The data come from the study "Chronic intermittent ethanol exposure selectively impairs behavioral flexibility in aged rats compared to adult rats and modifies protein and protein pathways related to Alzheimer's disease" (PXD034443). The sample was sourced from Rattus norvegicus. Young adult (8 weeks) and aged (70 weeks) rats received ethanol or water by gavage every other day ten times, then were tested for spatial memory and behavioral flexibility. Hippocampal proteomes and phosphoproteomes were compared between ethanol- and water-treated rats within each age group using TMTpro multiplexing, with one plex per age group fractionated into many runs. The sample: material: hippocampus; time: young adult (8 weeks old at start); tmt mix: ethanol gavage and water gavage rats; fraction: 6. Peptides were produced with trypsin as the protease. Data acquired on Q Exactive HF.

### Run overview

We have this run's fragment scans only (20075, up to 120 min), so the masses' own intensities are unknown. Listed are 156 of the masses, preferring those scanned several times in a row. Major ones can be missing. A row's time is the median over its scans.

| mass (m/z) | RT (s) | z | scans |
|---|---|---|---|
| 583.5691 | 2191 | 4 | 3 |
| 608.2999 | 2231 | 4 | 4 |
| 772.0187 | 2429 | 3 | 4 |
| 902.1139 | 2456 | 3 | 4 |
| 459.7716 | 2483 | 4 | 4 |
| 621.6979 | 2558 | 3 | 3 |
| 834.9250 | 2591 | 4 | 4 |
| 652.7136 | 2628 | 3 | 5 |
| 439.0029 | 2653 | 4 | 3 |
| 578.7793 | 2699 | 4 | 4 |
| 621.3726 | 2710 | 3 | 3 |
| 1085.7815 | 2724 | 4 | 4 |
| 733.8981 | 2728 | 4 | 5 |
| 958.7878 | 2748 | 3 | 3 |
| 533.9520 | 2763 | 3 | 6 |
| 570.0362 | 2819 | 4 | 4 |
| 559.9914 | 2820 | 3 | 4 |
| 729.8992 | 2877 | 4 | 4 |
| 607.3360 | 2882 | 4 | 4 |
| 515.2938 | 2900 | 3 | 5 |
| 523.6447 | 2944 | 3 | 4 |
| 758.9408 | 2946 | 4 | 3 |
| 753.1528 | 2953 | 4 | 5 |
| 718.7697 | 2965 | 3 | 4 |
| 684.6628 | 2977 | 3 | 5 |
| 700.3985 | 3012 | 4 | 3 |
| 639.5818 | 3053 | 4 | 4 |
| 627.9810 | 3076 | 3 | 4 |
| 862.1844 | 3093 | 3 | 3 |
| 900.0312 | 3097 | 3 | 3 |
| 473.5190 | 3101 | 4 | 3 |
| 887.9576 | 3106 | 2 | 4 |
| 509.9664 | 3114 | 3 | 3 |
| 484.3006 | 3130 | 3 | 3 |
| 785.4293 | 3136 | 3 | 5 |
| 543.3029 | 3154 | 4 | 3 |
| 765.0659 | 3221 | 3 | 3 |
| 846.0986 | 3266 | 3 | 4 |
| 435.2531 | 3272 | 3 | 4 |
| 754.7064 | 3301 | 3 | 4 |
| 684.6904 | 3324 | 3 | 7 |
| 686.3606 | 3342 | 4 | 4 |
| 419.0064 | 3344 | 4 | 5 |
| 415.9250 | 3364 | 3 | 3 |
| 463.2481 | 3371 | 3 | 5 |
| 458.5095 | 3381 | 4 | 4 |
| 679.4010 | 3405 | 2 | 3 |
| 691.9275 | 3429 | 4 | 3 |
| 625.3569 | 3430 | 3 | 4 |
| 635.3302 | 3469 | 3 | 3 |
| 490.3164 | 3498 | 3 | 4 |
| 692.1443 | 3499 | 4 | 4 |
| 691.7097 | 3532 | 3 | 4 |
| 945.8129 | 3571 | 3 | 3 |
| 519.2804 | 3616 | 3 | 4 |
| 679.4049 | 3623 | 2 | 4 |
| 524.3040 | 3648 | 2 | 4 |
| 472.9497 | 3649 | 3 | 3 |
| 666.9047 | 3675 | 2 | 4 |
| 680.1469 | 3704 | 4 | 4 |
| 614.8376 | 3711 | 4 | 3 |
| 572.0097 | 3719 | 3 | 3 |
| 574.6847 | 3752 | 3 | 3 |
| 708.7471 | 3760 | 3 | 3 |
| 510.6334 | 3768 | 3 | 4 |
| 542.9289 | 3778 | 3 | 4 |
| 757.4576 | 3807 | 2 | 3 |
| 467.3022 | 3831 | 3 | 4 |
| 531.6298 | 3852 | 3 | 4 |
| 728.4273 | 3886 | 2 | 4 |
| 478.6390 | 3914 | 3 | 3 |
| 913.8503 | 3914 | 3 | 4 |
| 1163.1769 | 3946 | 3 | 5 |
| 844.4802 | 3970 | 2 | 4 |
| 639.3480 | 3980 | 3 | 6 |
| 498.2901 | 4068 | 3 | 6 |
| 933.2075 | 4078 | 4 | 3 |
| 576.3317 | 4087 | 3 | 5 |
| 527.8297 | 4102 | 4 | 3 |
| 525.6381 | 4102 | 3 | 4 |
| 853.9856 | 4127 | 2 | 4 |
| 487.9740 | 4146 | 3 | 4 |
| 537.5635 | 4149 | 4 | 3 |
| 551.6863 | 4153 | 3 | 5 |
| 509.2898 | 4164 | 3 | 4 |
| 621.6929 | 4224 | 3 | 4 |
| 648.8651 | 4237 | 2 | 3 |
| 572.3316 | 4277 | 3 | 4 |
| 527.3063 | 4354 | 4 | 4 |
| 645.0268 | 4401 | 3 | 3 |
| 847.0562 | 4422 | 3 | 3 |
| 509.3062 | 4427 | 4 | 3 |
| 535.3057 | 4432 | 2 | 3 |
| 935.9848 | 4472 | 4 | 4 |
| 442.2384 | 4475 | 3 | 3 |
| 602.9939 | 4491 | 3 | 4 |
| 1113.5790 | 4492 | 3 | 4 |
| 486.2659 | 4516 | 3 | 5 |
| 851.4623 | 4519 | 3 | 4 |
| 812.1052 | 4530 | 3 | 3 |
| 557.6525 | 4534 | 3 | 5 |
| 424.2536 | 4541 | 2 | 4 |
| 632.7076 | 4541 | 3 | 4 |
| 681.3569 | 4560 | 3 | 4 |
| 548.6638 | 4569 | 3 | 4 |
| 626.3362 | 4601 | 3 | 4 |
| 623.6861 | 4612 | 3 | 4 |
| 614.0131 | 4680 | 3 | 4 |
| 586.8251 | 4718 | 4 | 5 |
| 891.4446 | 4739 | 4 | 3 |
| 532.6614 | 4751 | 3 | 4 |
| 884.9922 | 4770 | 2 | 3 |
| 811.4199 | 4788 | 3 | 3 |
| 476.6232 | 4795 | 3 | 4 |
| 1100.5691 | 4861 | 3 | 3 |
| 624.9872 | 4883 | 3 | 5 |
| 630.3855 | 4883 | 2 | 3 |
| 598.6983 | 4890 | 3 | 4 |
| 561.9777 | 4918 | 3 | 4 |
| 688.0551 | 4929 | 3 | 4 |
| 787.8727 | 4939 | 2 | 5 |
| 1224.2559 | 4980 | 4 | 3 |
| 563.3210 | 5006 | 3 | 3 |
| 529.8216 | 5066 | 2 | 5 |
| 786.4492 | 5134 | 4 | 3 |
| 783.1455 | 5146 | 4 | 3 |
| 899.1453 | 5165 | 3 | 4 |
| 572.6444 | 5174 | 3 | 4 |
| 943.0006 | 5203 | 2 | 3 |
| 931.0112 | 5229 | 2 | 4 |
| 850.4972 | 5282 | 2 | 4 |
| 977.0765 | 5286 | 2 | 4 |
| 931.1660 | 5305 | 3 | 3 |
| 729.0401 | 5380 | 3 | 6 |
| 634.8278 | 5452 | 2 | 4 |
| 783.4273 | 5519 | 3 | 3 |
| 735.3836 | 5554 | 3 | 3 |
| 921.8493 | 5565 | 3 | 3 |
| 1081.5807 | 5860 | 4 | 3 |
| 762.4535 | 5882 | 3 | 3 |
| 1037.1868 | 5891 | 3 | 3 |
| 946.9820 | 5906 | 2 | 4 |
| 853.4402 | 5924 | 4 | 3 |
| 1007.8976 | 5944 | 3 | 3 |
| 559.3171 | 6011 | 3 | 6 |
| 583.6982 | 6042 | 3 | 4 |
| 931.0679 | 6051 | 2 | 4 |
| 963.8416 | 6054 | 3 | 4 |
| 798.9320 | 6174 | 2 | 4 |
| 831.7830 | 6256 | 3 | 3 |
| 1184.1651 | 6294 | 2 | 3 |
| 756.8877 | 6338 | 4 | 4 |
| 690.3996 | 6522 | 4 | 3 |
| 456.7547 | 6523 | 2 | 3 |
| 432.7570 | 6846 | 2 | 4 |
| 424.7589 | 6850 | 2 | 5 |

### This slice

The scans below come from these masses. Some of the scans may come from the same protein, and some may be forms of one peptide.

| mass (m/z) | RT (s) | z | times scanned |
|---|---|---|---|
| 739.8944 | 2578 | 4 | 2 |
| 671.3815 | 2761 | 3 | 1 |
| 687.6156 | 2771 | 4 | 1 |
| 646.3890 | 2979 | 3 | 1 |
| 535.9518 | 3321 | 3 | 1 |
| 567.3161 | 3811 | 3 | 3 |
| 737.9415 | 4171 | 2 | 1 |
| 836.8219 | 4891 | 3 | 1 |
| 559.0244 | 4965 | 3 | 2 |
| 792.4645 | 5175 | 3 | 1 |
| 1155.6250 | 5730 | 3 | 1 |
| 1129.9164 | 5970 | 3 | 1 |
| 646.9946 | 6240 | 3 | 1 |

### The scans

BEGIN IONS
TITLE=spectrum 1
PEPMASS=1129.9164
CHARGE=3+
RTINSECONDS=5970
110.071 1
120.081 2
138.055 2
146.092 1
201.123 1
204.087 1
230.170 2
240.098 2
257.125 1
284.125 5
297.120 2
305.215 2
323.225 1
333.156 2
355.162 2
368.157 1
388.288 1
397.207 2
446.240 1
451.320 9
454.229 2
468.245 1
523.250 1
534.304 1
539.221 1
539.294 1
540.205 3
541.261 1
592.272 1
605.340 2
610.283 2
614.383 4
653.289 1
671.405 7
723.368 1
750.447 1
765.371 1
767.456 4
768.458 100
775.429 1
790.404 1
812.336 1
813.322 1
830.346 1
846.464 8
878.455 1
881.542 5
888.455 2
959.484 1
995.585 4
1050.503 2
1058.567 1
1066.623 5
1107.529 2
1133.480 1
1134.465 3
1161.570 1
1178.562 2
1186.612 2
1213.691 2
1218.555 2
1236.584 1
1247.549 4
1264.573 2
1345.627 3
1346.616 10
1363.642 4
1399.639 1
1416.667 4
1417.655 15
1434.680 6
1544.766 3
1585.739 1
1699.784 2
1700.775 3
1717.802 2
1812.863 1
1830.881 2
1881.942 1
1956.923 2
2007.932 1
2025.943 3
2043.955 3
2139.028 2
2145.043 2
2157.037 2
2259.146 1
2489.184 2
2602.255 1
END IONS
Fragment assignments: {"Imm-H": 110.071, "Imm-F": 120.081, "internal SL": 201.123, "b2-NH3": 240.098, "b2": 257.125, "internal PAD": 284.125, "b3-NH3": 297.120, "intact tag": 305.215, "internal FAN": 333.156, "internal APAD": 355.162, "b4-NH3": 368.157, "internal PADL": 397.207, "internal LFAN": 446.240, "y1": 451.320, "internal PADLG": 454.229, "internal PSHLV": 534.304, "b6-H2O": 539.221, "b6-NH3": 540.205, "internal PADLGS": 541.261, "internal PSHLVA": 605.340, "y2": 614.383, "b7-NH3": 653.289, "y3": 671.405, "y4-H2O": 750.447, "y4": 768.458, "b8-H2O": 812.336, "b8-NH3": 813.322, "b8": 830.346, "y5": 881.542, "y6": 995.585, "y7": 1066.623, "b11-H2O": 1133.480, "b11-NH3": 1134.465, "b23²⁺": 1161.570, "y8": 1213.691, "a12": 1236.584, "b12-NH3": 1247.549, "b12": 1264.573, "b13-H2O": 1345.627, "b13-NH3": 1346.616, "b13": 1363.642, "b14-H2O": 1416.667, "b14-NH3": 1417.655, "b14": 1434.680, "b16-NH3": 1585.739, "b17-H2O": 1699.784, "b17-NH3": 1700.775, "b17": 1717.802, "b18-H2O": 1812.863, "b18": 1830.881, "b20-H2O": 1956.923, "b21-H2O": 2043.955, "b22-H2O": 2157.037, "b25-H2O": 2489.184, "b26-H2O": 2602.255}
What it could be: {"QQGAGDLC[Carbamidomethyl]PSHLVAPADLGSSLFANIPGYK[TMTpro]": "99%"}
From: Ubiquitin-like modifier-activating enzyme ATG7 (Atg7, Q641Y5)

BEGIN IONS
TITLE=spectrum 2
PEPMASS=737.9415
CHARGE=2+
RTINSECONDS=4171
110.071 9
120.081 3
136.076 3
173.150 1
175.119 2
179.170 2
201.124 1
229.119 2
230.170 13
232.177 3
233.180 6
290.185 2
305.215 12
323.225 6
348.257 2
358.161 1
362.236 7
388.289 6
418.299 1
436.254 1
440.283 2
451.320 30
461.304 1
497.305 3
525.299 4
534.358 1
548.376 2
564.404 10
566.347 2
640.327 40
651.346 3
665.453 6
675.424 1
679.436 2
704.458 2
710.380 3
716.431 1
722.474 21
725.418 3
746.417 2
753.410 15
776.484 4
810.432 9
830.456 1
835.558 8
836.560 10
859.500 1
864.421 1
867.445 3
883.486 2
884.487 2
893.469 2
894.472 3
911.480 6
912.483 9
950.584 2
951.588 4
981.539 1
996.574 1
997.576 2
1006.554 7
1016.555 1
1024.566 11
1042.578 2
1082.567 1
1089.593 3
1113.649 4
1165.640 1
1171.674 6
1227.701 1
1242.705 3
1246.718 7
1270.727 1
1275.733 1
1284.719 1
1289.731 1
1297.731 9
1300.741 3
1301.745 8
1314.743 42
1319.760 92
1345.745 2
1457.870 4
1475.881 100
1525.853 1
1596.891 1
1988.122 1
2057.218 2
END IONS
Fragment assignments: {"Imm-Y": 136.076, "intact tag": 305.215, "b1": 362.236, "y1": 451.320, "a2": 497.305, "b2": 525.299, "y2": 564.404, "b3": 640.327, "y3": 665.453, "y4-H2O": 704.458, "y4": 722.474, "a4": 725.418, "b4": 753.410, "b5": 810.432, "y5": 835.558, "a6": 883.486, "a6+i": 884.487, "b6-H2O": 893.469, "b6": 911.480, "y6": 950.584, "a7": 996.574, "b7-H2O": 1006.554, "b7": 1024.566, "y7": 1113.649}
What it could be: {"[TMTpro]-GYDIGTIK[TMTpro]": "99%"}
From: Oxidoreductase NAD-binding domain-containing protein 1 (Oxnad1, A6KFX2)

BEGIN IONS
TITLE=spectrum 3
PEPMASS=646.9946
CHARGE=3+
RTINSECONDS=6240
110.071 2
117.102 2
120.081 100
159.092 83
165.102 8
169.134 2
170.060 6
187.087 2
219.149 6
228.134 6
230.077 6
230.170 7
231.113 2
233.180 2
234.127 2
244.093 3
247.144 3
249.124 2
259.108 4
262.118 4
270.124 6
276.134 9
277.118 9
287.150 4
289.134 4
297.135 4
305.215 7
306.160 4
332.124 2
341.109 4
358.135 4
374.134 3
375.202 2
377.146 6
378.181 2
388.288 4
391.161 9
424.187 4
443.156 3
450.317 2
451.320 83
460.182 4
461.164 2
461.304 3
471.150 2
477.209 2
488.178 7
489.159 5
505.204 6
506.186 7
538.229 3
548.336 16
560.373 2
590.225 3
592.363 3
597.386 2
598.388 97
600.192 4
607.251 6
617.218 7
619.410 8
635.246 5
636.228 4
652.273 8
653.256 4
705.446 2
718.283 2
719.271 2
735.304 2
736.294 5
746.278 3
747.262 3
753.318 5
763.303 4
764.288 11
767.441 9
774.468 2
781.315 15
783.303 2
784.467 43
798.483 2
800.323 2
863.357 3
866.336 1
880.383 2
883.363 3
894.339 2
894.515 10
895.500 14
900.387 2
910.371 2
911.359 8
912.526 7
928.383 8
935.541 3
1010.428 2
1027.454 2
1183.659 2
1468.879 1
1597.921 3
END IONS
Fragment assignments: {"Imm-F": 120.081, "Imm-W": 159.092, "internal FV-CO": 219.149, "internal VQ": 228.134, "internal DN": 230.077, "internal QD": 244.093, "internal FV": 247.144, "internal FE-CO": 249.124, "b2-NH3": 259.108, "internal NF": 262.118, "b2": 276.134, "internal FE": 277.118, "intact tag": 305.215, "internal QDN": 358.135, "b3-NH3": 374.134, "internal FVQ": 375.202, "internal DNF": 377.146, "b3": 391.161, "internal FEF": 424.187, "y1": 451.320, "a4": 477.209, "b4-NH3": 488.178, "b4": 505.204, "internal DNFE": 506.186, "internal NFEF": 538.229, "y2": 598.388, "b5-NH3": 635.246, "b5": 652.273, "a6": 753.318, "b6-H2O": 763.303, "b6-NH3": 764.288, "y3-NH3": 767.441, "b6": 781.315, "y3": 784.467, "y4-H2O": 894.515, "y4-NH3": 895.500, "a7": 900.387, "b7-H2O": 910.371, "b7-NH3": 911.359, "y4": 912.526, "b7": 928.383, "b8-NH3": 1010.428, "b8": 1027.454}
What it could be: {"FQDNFEFVQWFK[TMTpro]": "99%"}
From: Microtubule-associated protein RP/EB family member 1 (Mapre1, Q66HR2)

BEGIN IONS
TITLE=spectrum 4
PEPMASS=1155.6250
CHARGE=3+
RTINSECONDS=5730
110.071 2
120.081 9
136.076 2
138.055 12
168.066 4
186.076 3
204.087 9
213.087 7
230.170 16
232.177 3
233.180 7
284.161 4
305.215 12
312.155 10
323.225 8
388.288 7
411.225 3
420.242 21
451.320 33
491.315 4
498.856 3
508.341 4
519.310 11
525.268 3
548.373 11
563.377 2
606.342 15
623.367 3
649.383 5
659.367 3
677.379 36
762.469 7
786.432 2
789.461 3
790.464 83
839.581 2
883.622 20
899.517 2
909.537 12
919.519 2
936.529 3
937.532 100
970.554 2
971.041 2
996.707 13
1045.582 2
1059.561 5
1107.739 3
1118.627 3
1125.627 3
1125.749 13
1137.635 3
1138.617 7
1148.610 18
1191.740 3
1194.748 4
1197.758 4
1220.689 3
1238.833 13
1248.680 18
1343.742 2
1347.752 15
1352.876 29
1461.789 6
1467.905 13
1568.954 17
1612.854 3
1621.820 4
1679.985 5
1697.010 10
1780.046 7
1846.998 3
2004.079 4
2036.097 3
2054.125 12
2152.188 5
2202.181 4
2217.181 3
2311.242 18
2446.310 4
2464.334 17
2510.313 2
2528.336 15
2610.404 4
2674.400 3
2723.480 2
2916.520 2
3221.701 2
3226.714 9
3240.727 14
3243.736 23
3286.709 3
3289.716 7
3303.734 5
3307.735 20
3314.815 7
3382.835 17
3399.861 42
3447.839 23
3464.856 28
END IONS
Fragment assignments: {"Imm-F": 120.081, "internal PD": 213.087, "intact tag": 305.215, "internal PDV": 312.155, "internal PDVV": 411.225, "b1": 420.242, "y1": 451.320, "a2": 491.315, "y3²⁺": 498.856, "b2": 519.310, "internal PDVVN": 525.268, "y4²⁺": 563.377, "b3": 606.342, "a4": 649.383, "b4-H2O": 659.367, "b4": 677.379, "a5": 762.469, "b5": 790.464, "y2": 883.622, "a6": 909.537, "b6-H2O": 919.519, "b6": 937.532, "y3": 996.707, "y12²⁺": 1059.561, "y4-H2O": 1107.739, "y4": 1125.749, "a9": 1220.689, "y5": 1238.833, "b9": 1248.680, "b10": 1347.752, "y6": 1352.876, "b11": 1461.789, "y7": 1467.905, "y8": 1568.954, "b12": 1621.820, "y9-NH3": 1679.985, "y9": 1697.010, "y10-CH4SO": 1780.046, "y11": 2004.079, "y12-CH4SO": 2054.125, "y13": 2217.181, "y16-CH4SO": 2464.334, "y16-H2O": 2510.313, "y16": 2528.336, "precursor": 3464.856}
What it could be: {"[TMTpro]-DVSALFPDVVNC[Carbamidomethyl]M[Oxidation]QTDNLELK[TMTpro]K[TMTpro]": "99%"}
From: AP-1 complex subunit beta-1 (Ap1b1, P52303)

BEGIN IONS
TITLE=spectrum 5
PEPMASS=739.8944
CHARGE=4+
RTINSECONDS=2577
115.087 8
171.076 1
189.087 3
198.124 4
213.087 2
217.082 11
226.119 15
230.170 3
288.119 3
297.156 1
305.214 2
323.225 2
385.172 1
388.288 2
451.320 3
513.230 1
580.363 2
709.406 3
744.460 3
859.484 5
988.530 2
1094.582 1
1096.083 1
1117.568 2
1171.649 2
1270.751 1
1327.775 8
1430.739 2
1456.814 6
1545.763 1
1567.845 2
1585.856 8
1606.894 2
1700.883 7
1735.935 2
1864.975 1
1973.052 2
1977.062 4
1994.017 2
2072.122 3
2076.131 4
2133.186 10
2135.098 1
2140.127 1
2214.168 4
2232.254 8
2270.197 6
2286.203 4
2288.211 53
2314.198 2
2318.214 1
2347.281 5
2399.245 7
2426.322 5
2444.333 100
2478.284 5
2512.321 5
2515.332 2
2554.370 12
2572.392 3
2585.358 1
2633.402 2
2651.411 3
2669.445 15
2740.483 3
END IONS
Fragment assignments: {"a2": 189.087, "internal PQ-CO": 198.124, "internal PD": 213.087, "b2": 217.082, "internal PQ": 226.119, "b3": 288.119, "internal APQ": 297.156, "intact tag": 305.214, "b4": 385.172, "y1": 451.320, "b5": 513.230, "y2": 580.363, "y3": 709.406, "internal PDVK[TMTpro]": 744.460, "internal PDVK[TMTpro]D": 859.484, "internal PDVK[TMTpro]DE": 988.530, "y5": 1270.751, "y6": 1327.775, "y7": 1456.814, "y8-H2O": 1567.845, "y8": 1585.856, "y9": 1700.883, "y10": 2133.186, "y11": 2232.254, "y12": 2347.281, "y13-H2O": 2426.322, "y13": 2444.333, "y14-H2O": 2554.370, "y14": 2572.392, "y15": 2669.445, "y16": 2740.483}
What it could be: {"TDAPQPDVK[TMTpro]DEEGK[TMTpro]EEEK[TMTpro]": "99%"}
From: Calnexin (Canx, P35565)

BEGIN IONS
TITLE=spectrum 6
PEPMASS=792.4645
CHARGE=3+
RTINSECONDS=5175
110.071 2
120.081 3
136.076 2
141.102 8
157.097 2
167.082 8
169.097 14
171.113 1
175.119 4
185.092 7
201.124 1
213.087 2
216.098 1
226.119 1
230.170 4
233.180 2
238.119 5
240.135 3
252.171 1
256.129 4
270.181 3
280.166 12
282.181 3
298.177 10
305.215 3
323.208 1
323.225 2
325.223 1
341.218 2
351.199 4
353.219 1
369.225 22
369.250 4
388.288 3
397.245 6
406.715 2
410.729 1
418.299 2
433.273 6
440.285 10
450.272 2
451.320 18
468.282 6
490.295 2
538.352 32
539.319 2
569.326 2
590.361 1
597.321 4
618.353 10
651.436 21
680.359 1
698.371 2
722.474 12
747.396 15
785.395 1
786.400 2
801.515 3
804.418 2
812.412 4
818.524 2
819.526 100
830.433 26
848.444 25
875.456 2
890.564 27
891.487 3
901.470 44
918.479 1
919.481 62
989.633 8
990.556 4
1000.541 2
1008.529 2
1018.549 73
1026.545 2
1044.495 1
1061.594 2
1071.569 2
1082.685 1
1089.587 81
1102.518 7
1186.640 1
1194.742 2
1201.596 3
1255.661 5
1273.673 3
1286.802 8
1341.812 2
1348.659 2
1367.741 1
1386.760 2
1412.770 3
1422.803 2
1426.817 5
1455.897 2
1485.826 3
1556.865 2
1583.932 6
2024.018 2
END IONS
Fragment assignments: {"internal AP-CO": 141.102, "internal PS-CO": 157.097, "internal PS-H2O": 167.082, "internal AP": 169.097, "internal AV": 171.113, "internal PS": 185.092, "internal SL": 201.124, "internal APS-H2O": 238.119, "internal APA": 240.135, "internal APS": 256.129, "internal PSL-H2O": 280.166, "internal PAL": 282.181, "internal PSL": 298.177, "intact tag": 305.215, "internal APAL": 353.219, "internal PSLV": 397.245, "b1": 433.273, "y1": 451.320, "internal PSLVA": 468.282, "b2": 490.295, "y2": 538.352, "a3": 590.361, "b3": 618.353, "y3": 651.436, "y4": 722.474, "b4": 747.396, "y5-H2O": 801.515, "y5": 819.526, "b5-H2O": 830.433, "b5": 848.444, "y6": 890.564, "a6": 891.487, "b6-H2O": 901.470, "b6": 919.481, "y7": 989.633, "a7": 990.556, "b7-H2O": 1000.541, "b7": 1018.549, "a8": 1061.594, "b8-H2O": 1071.569, "b8": 1089.587, "b9": 1186.640, "b10-H2O": 1255.661, "b10": 1273.673, "y10": 1286.802, "b11": 1386.760, "b12": 1485.826, "b13": 1556.865}
What it could be: {"[TMTpro]-QGQETAVAPSLVAPALSK[TMTpro]": "99%"}
From: Microtubule-associated protein RP/EB family member 1 (Mapre1, Q66HR2)

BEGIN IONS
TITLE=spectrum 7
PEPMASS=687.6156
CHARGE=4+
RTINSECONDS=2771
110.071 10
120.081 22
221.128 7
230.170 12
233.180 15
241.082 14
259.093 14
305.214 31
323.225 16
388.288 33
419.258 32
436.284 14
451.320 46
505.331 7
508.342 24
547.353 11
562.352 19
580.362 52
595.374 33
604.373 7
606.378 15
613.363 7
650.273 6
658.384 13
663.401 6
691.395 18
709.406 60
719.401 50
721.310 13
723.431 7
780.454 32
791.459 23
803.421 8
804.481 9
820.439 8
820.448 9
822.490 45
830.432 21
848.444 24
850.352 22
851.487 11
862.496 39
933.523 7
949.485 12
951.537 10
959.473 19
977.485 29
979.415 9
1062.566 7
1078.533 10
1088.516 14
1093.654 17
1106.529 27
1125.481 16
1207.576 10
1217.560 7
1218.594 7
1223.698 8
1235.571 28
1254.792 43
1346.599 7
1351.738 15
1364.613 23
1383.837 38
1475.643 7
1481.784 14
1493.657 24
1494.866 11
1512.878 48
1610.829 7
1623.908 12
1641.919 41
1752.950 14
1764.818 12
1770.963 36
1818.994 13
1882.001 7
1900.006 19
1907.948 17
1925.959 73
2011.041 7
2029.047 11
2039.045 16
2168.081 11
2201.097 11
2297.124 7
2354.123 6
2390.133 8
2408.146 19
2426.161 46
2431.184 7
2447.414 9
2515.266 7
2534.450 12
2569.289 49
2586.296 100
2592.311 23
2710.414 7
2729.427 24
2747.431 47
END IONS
Fragment assignments: {"internal EE-H2O": 241.082, "internal EE": 259.093, "intact tag": 305.214, "y1": 451.320, "b2": 547.353, "y2-H2O": 562.352, "y2": 580.362, "b3": 604.373, "y3-H2O": 691.395, "y3": 709.406, "b4": 719.401, "y4-H2O": 804.481, "internal EEEK[TMTpro]": 820.439, "a5": 820.448, "y4": 822.490, "b5-H2O": 830.432, "b5": 848.444, "a6": 949.485, "b6-H2O": 959.473, "b6": 977.485, "a7": 1078.533, "b7-H2O": 1088.516, "b7": 1106.529, "a8": 1207.576, "b8-H2O": 1217.560, "b8": 1235.571, "y5": 1254.792, "b9-H2O": 1346.599, "b9": 1364.613, "y6": 1383.837, "b10-H2O": 1475.643, "b10": 1493.657, "y7-H2O": 1494.866, "y7": 1512.878, "y8-H2O": 1623.908, "y8": 1641.919, "y9-H2O": 1752.950, "y9": 1770.963, "y10-H2O": 1882.001, "y10": 1900.006, "b11-H2O": 1907.948, "b11": 1925.959, "y11-H2O": 2011.041, "y11": 2029.047, "b12": 2039.045, "b13": 2168.081, "y13": 2201.097, "b14": 2297.124, "precursor": 2747.431}
What it could be: {"NK[TMTpro]GDEEEEEEK[TMTpro]LEEK[TMTpro]": "99%"}
From: Calnexin (Canx, P35565)

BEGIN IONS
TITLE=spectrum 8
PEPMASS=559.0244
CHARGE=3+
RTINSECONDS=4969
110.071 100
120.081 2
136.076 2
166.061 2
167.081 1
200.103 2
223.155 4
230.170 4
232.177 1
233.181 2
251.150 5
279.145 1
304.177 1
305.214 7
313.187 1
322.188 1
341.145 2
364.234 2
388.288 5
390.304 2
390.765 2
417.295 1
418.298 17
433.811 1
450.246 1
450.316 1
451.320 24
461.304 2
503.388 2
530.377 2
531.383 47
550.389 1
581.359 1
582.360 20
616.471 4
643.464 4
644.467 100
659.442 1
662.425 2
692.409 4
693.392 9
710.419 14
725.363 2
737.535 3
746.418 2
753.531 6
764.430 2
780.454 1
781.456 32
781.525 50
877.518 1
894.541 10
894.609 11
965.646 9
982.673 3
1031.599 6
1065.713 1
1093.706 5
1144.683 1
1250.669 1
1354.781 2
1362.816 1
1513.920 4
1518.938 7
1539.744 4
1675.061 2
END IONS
Fragment assignments: {"Imm-H": 110.071, "internal AQ": 200.103, "internal IH-CO": 223.155, "internal IH": 251.150, "intact tag": 305.214, "internal LAQ": 313.187, "internal HLA": 322.188, "internal IIH": 364.234, "a1": 390.304, "b1": 418.298, "internal HLAQ": 450.246, "y1": 451.320, "a2": 503.388, "b2": 531.383, "y2": 582.360, "a3": 616.471, "b3": 644.467, "y3-H2O": 692.409, "y3-NH3": 693.392, "y3": 710.419, "a4": 753.531, "y4-NH3": 764.430, "y4": 781.456, "b4": 781.525, "y5-NH3": 877.518, "y5": 894.541, "b5": 894.609, "b6": 965.646, "y6": 1031.599, "a7": 1065.713, "b7": 1093.706, "y7": 1144.683, "precursor": 1675.061}
What it could be: {"[TMTpro]-LIIHLAQMK[TMTpro]": "99%"}
From: Transmembrane prolyl 4-hydroxylase (P4htm, A6I372)

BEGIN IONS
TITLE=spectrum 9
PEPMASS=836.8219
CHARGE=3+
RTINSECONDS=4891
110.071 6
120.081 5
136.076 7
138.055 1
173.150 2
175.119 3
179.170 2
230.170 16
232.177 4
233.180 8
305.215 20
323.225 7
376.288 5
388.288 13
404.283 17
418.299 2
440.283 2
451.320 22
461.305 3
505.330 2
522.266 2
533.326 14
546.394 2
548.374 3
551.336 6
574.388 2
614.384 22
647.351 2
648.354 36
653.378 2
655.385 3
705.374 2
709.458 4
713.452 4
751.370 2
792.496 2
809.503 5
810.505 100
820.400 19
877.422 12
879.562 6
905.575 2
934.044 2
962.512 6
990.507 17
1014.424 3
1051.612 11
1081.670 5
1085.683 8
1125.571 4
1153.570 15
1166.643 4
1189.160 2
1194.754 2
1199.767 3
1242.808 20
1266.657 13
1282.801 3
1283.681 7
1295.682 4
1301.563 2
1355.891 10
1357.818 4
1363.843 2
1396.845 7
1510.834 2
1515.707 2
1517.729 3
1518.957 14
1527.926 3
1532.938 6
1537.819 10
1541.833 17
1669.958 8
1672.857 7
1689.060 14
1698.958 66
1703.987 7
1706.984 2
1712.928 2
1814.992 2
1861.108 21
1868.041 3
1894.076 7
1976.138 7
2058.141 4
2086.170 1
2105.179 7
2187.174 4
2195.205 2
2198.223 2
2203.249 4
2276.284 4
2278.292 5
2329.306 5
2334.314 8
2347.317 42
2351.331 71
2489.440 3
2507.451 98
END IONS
Fragment assignments: {"Imm-Y": 136.076, "intact tag": 305.215, "a1": 376.288, "b1": 404.283, "y1": 451.320, "a2": 505.330, "b2": 533.326, "internal LK[TMTpro]": 546.394, "y2": 614.384, "b3": 648.354, "b4": 705.374, "internal YLK[TMTpro]": 709.458, "y3": 713.452, "y4-H2O": 792.496, "y4": 810.505, "b5": 820.400, "b6": 877.422, "a7": 962.512, "b7": 990.507, "a8": 1125.571, "b8": 1153.570, "y5": 1242.808, "b9": 1266.657, "y6": 1355.891, "y7": 1518.957, "y9": 1689.060, "b10": 1698.958, "y11": 1861.108, "y12": 1976.138, "b13": 2058.141, "y13": 2105.179}
What it could be: {"[TMTpro]-VEN[Deamidated]GDGIYLK[TMTpro]PVYK[TMTpro]": "99%"}
From: Complement factor H (Cfh, Q91YB6)

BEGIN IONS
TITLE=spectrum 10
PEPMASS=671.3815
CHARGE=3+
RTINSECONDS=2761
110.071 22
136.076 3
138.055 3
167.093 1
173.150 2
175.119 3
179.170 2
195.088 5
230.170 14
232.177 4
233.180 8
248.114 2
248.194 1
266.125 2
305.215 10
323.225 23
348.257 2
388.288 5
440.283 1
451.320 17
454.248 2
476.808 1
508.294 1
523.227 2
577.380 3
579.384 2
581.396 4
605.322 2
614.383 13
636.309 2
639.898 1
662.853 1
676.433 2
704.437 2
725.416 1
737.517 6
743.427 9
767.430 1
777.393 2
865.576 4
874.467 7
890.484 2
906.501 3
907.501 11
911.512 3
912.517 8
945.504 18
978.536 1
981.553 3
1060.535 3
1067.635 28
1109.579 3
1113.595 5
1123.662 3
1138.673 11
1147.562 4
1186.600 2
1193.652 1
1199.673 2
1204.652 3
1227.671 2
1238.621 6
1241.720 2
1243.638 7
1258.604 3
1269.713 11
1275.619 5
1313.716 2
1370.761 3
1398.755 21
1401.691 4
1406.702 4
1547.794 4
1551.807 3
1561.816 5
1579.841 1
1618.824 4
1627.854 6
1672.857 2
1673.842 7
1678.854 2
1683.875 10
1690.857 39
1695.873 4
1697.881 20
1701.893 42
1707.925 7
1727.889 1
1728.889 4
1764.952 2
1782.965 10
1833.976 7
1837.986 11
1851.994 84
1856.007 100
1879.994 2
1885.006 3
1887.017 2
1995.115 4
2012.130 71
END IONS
Fragment assignments: {"Imm-Y": 136.076, "intact tag": 305.215, "y1": 451.320, "b3²⁺": 476.808, "y2": 614.383, "y3-H2O": 725.416, "b1": 737.517, "y3": 743.427, "b2": 865.576, "y4": 874.467, "y5": 945.504, "y6": 1060.535, "b4": 1067.635, "b5": 1138.673, "y7": 1147.562, "a6": 1241.720, "y8-NH3": 1258.604, "b6": 1269.713, "y8": 1275.619, "a7": 1370.761, "b7": 1398.755, "b8": 1561.816, "precursor": 2012.130}
What it could be: {"[TMTpro]-K[TMTpro]QSN[Deamidated]AMEYK[TMTpro]": "99%"}
From: Calnexin (Canx, P35565)

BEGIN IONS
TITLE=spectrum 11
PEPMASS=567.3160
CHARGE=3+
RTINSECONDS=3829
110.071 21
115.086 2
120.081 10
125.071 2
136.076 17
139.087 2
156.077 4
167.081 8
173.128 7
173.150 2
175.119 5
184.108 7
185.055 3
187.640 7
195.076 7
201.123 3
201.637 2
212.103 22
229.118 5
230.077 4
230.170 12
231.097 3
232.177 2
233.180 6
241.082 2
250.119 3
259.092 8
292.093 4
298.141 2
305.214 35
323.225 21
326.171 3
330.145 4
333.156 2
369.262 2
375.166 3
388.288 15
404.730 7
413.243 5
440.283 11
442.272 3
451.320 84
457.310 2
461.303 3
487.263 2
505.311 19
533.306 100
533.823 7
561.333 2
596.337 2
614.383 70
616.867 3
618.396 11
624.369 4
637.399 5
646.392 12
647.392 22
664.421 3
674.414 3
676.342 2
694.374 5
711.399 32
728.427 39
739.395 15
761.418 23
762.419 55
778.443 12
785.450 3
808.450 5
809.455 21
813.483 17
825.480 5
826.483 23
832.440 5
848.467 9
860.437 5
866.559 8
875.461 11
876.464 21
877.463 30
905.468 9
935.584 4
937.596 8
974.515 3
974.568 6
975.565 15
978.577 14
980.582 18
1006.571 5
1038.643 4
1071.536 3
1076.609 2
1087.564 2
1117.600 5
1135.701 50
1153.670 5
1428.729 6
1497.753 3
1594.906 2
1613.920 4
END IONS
Fragment assignments: {"Imm-Y": 136.076, "intact tag": 305.214, "internal PNY": 375.166, "y4-NH3²⁺": 404.730, "y4²⁺": 413.243, "y1": 451.320, "a2": 505.311, "b2": 533.306, "y2": 614.383, "a3": 618.396, "b3": 646.392, "y3-NH3": 711.399, "y3": 728.427, "b4": 761.418, "y4-NH3": 808.450, "y4": 825.480, "b5": 875.461}
What it could be: {"[TMTpro]-PMIDNPNYK[TMTpro]": "99%"}
From: Calnexin (Canx, P35565)

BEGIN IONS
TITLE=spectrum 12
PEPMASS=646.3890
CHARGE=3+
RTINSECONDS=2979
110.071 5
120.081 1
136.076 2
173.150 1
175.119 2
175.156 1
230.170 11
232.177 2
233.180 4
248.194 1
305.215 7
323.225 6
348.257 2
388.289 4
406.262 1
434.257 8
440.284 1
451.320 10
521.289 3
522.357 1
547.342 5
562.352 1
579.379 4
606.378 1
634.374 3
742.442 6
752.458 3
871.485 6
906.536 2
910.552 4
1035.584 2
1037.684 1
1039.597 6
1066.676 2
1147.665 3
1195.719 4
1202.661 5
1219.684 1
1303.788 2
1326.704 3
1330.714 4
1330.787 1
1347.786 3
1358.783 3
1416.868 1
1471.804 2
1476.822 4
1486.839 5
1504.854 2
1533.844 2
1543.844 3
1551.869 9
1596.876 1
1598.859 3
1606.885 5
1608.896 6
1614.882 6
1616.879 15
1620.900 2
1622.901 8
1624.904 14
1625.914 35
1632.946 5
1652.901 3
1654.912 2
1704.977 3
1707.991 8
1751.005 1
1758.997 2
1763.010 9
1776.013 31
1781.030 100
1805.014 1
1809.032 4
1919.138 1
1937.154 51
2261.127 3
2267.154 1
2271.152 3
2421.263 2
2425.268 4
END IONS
Fragment assignments: {"Imm-Y": 136.076, "intact tag": 305.215, "a1": 406.262, "b1": 434.257, "y1": 451.320, "b2": 521.289, "y2-NH3": 562.352, "y2": 579.379, "a3": 606.378, "b3": 634.374, "y3": 742.442, "y7²⁺": 752.458, "y4": 871.485, "b4": 1066.676, "b5": 1195.719, "y5": 1303.788, "a6": 1330.787, "b6": 1358.783, "y6": 1416.868, "b7": 1486.839, "precursor": 1937.154}
What it could be: {"[TMTpro]-ESLK[TMTpro]EYQK[TMTpro]": "90%"}
From: Nuclear pore complex protein Nup155 (Nup155, P37199)

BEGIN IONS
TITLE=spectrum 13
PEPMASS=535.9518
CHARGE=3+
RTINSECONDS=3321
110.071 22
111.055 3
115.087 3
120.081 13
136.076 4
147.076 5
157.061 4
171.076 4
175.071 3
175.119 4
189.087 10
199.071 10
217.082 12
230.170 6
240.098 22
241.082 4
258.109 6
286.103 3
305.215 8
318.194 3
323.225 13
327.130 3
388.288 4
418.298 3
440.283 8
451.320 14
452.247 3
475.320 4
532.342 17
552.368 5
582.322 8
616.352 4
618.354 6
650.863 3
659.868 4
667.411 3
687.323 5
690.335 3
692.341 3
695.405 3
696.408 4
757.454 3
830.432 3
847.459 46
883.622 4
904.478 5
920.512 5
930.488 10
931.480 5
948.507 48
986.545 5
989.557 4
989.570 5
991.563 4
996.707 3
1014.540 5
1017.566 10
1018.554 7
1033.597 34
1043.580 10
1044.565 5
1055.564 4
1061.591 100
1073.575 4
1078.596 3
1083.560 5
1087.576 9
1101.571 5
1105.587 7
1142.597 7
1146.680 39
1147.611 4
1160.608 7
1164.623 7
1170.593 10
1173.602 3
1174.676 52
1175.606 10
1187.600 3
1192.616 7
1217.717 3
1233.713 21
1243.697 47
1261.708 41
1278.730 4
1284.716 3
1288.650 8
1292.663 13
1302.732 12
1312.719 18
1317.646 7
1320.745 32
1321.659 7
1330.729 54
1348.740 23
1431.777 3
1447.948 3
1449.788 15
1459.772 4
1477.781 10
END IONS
Fragment assignments: none made
What it could be: no confident match

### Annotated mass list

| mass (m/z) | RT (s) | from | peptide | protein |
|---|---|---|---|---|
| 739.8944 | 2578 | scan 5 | TDAPQPDVK[TMTpro]DEEGK[TMTpro]EEEK[TMTpro] | Canx |
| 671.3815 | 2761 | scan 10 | [TMTpro]-K[TMTpro]QSN[Deamidated]AMEYK[TMTpro] | Canx |
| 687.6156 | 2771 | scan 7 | NK[TMTpro]GDEEEEEEK[TMTpro]LEEK[TMTpro] | Canx |
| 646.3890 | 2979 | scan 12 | [TMTpro]-ESLK[TMTpro]EYQK[TMTpro] | Nup155 |
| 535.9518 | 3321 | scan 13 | no label | - |
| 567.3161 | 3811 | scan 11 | [TMTpro]-PMIDNPNYK[TMTpro] | Canx |
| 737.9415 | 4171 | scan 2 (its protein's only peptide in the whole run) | [TMTpro]-GYDIGTIK[TMTpro] | Oxnad1 (rests on one peptide) |
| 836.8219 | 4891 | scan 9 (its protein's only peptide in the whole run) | [TMTpro]-VEN[Deamidated]GDGIYLK[TMTpro]PVYK[TMTpro] | Cfh (rests on one peptide) |
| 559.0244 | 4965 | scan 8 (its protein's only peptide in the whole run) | [TMTpro]-LIIHLAQMK[TMTpro] | P4htm (rests on one peptide) |
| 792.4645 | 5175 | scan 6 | [TMTpro]-QGQETAVAPSLVAPALSK[TMTpro] | Mapre1 |
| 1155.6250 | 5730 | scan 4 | [TMTpro]-DVSALFPDVVNC[Carbamidomethyl]M[Oxidation]QTDNLELK[TMTpro]K[TMTpro] | Ap1b1 |
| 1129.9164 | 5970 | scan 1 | QQGAGDLC[Carbamidomethyl]PSHLVAPADLGSSLFANIPGYK[TMTpro] | Atg7 |
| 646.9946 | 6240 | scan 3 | FQDNFEFVQWFK[TMTpro] | Mapre1 |

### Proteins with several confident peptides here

- Scans 3 and 6: 2 peptides of Microtubule-associated protein RP/EB family member 1 (Mapre1, Q66HR2). These scans cover residues 101-112 and 131-148 of its 268 residues.
- Scans 5, 7, 10 and 11: 4 peptides of Calnexin (Canx, P35565). These scans cover residues 373-381, 508-516 and 518-550 of its 591 residues.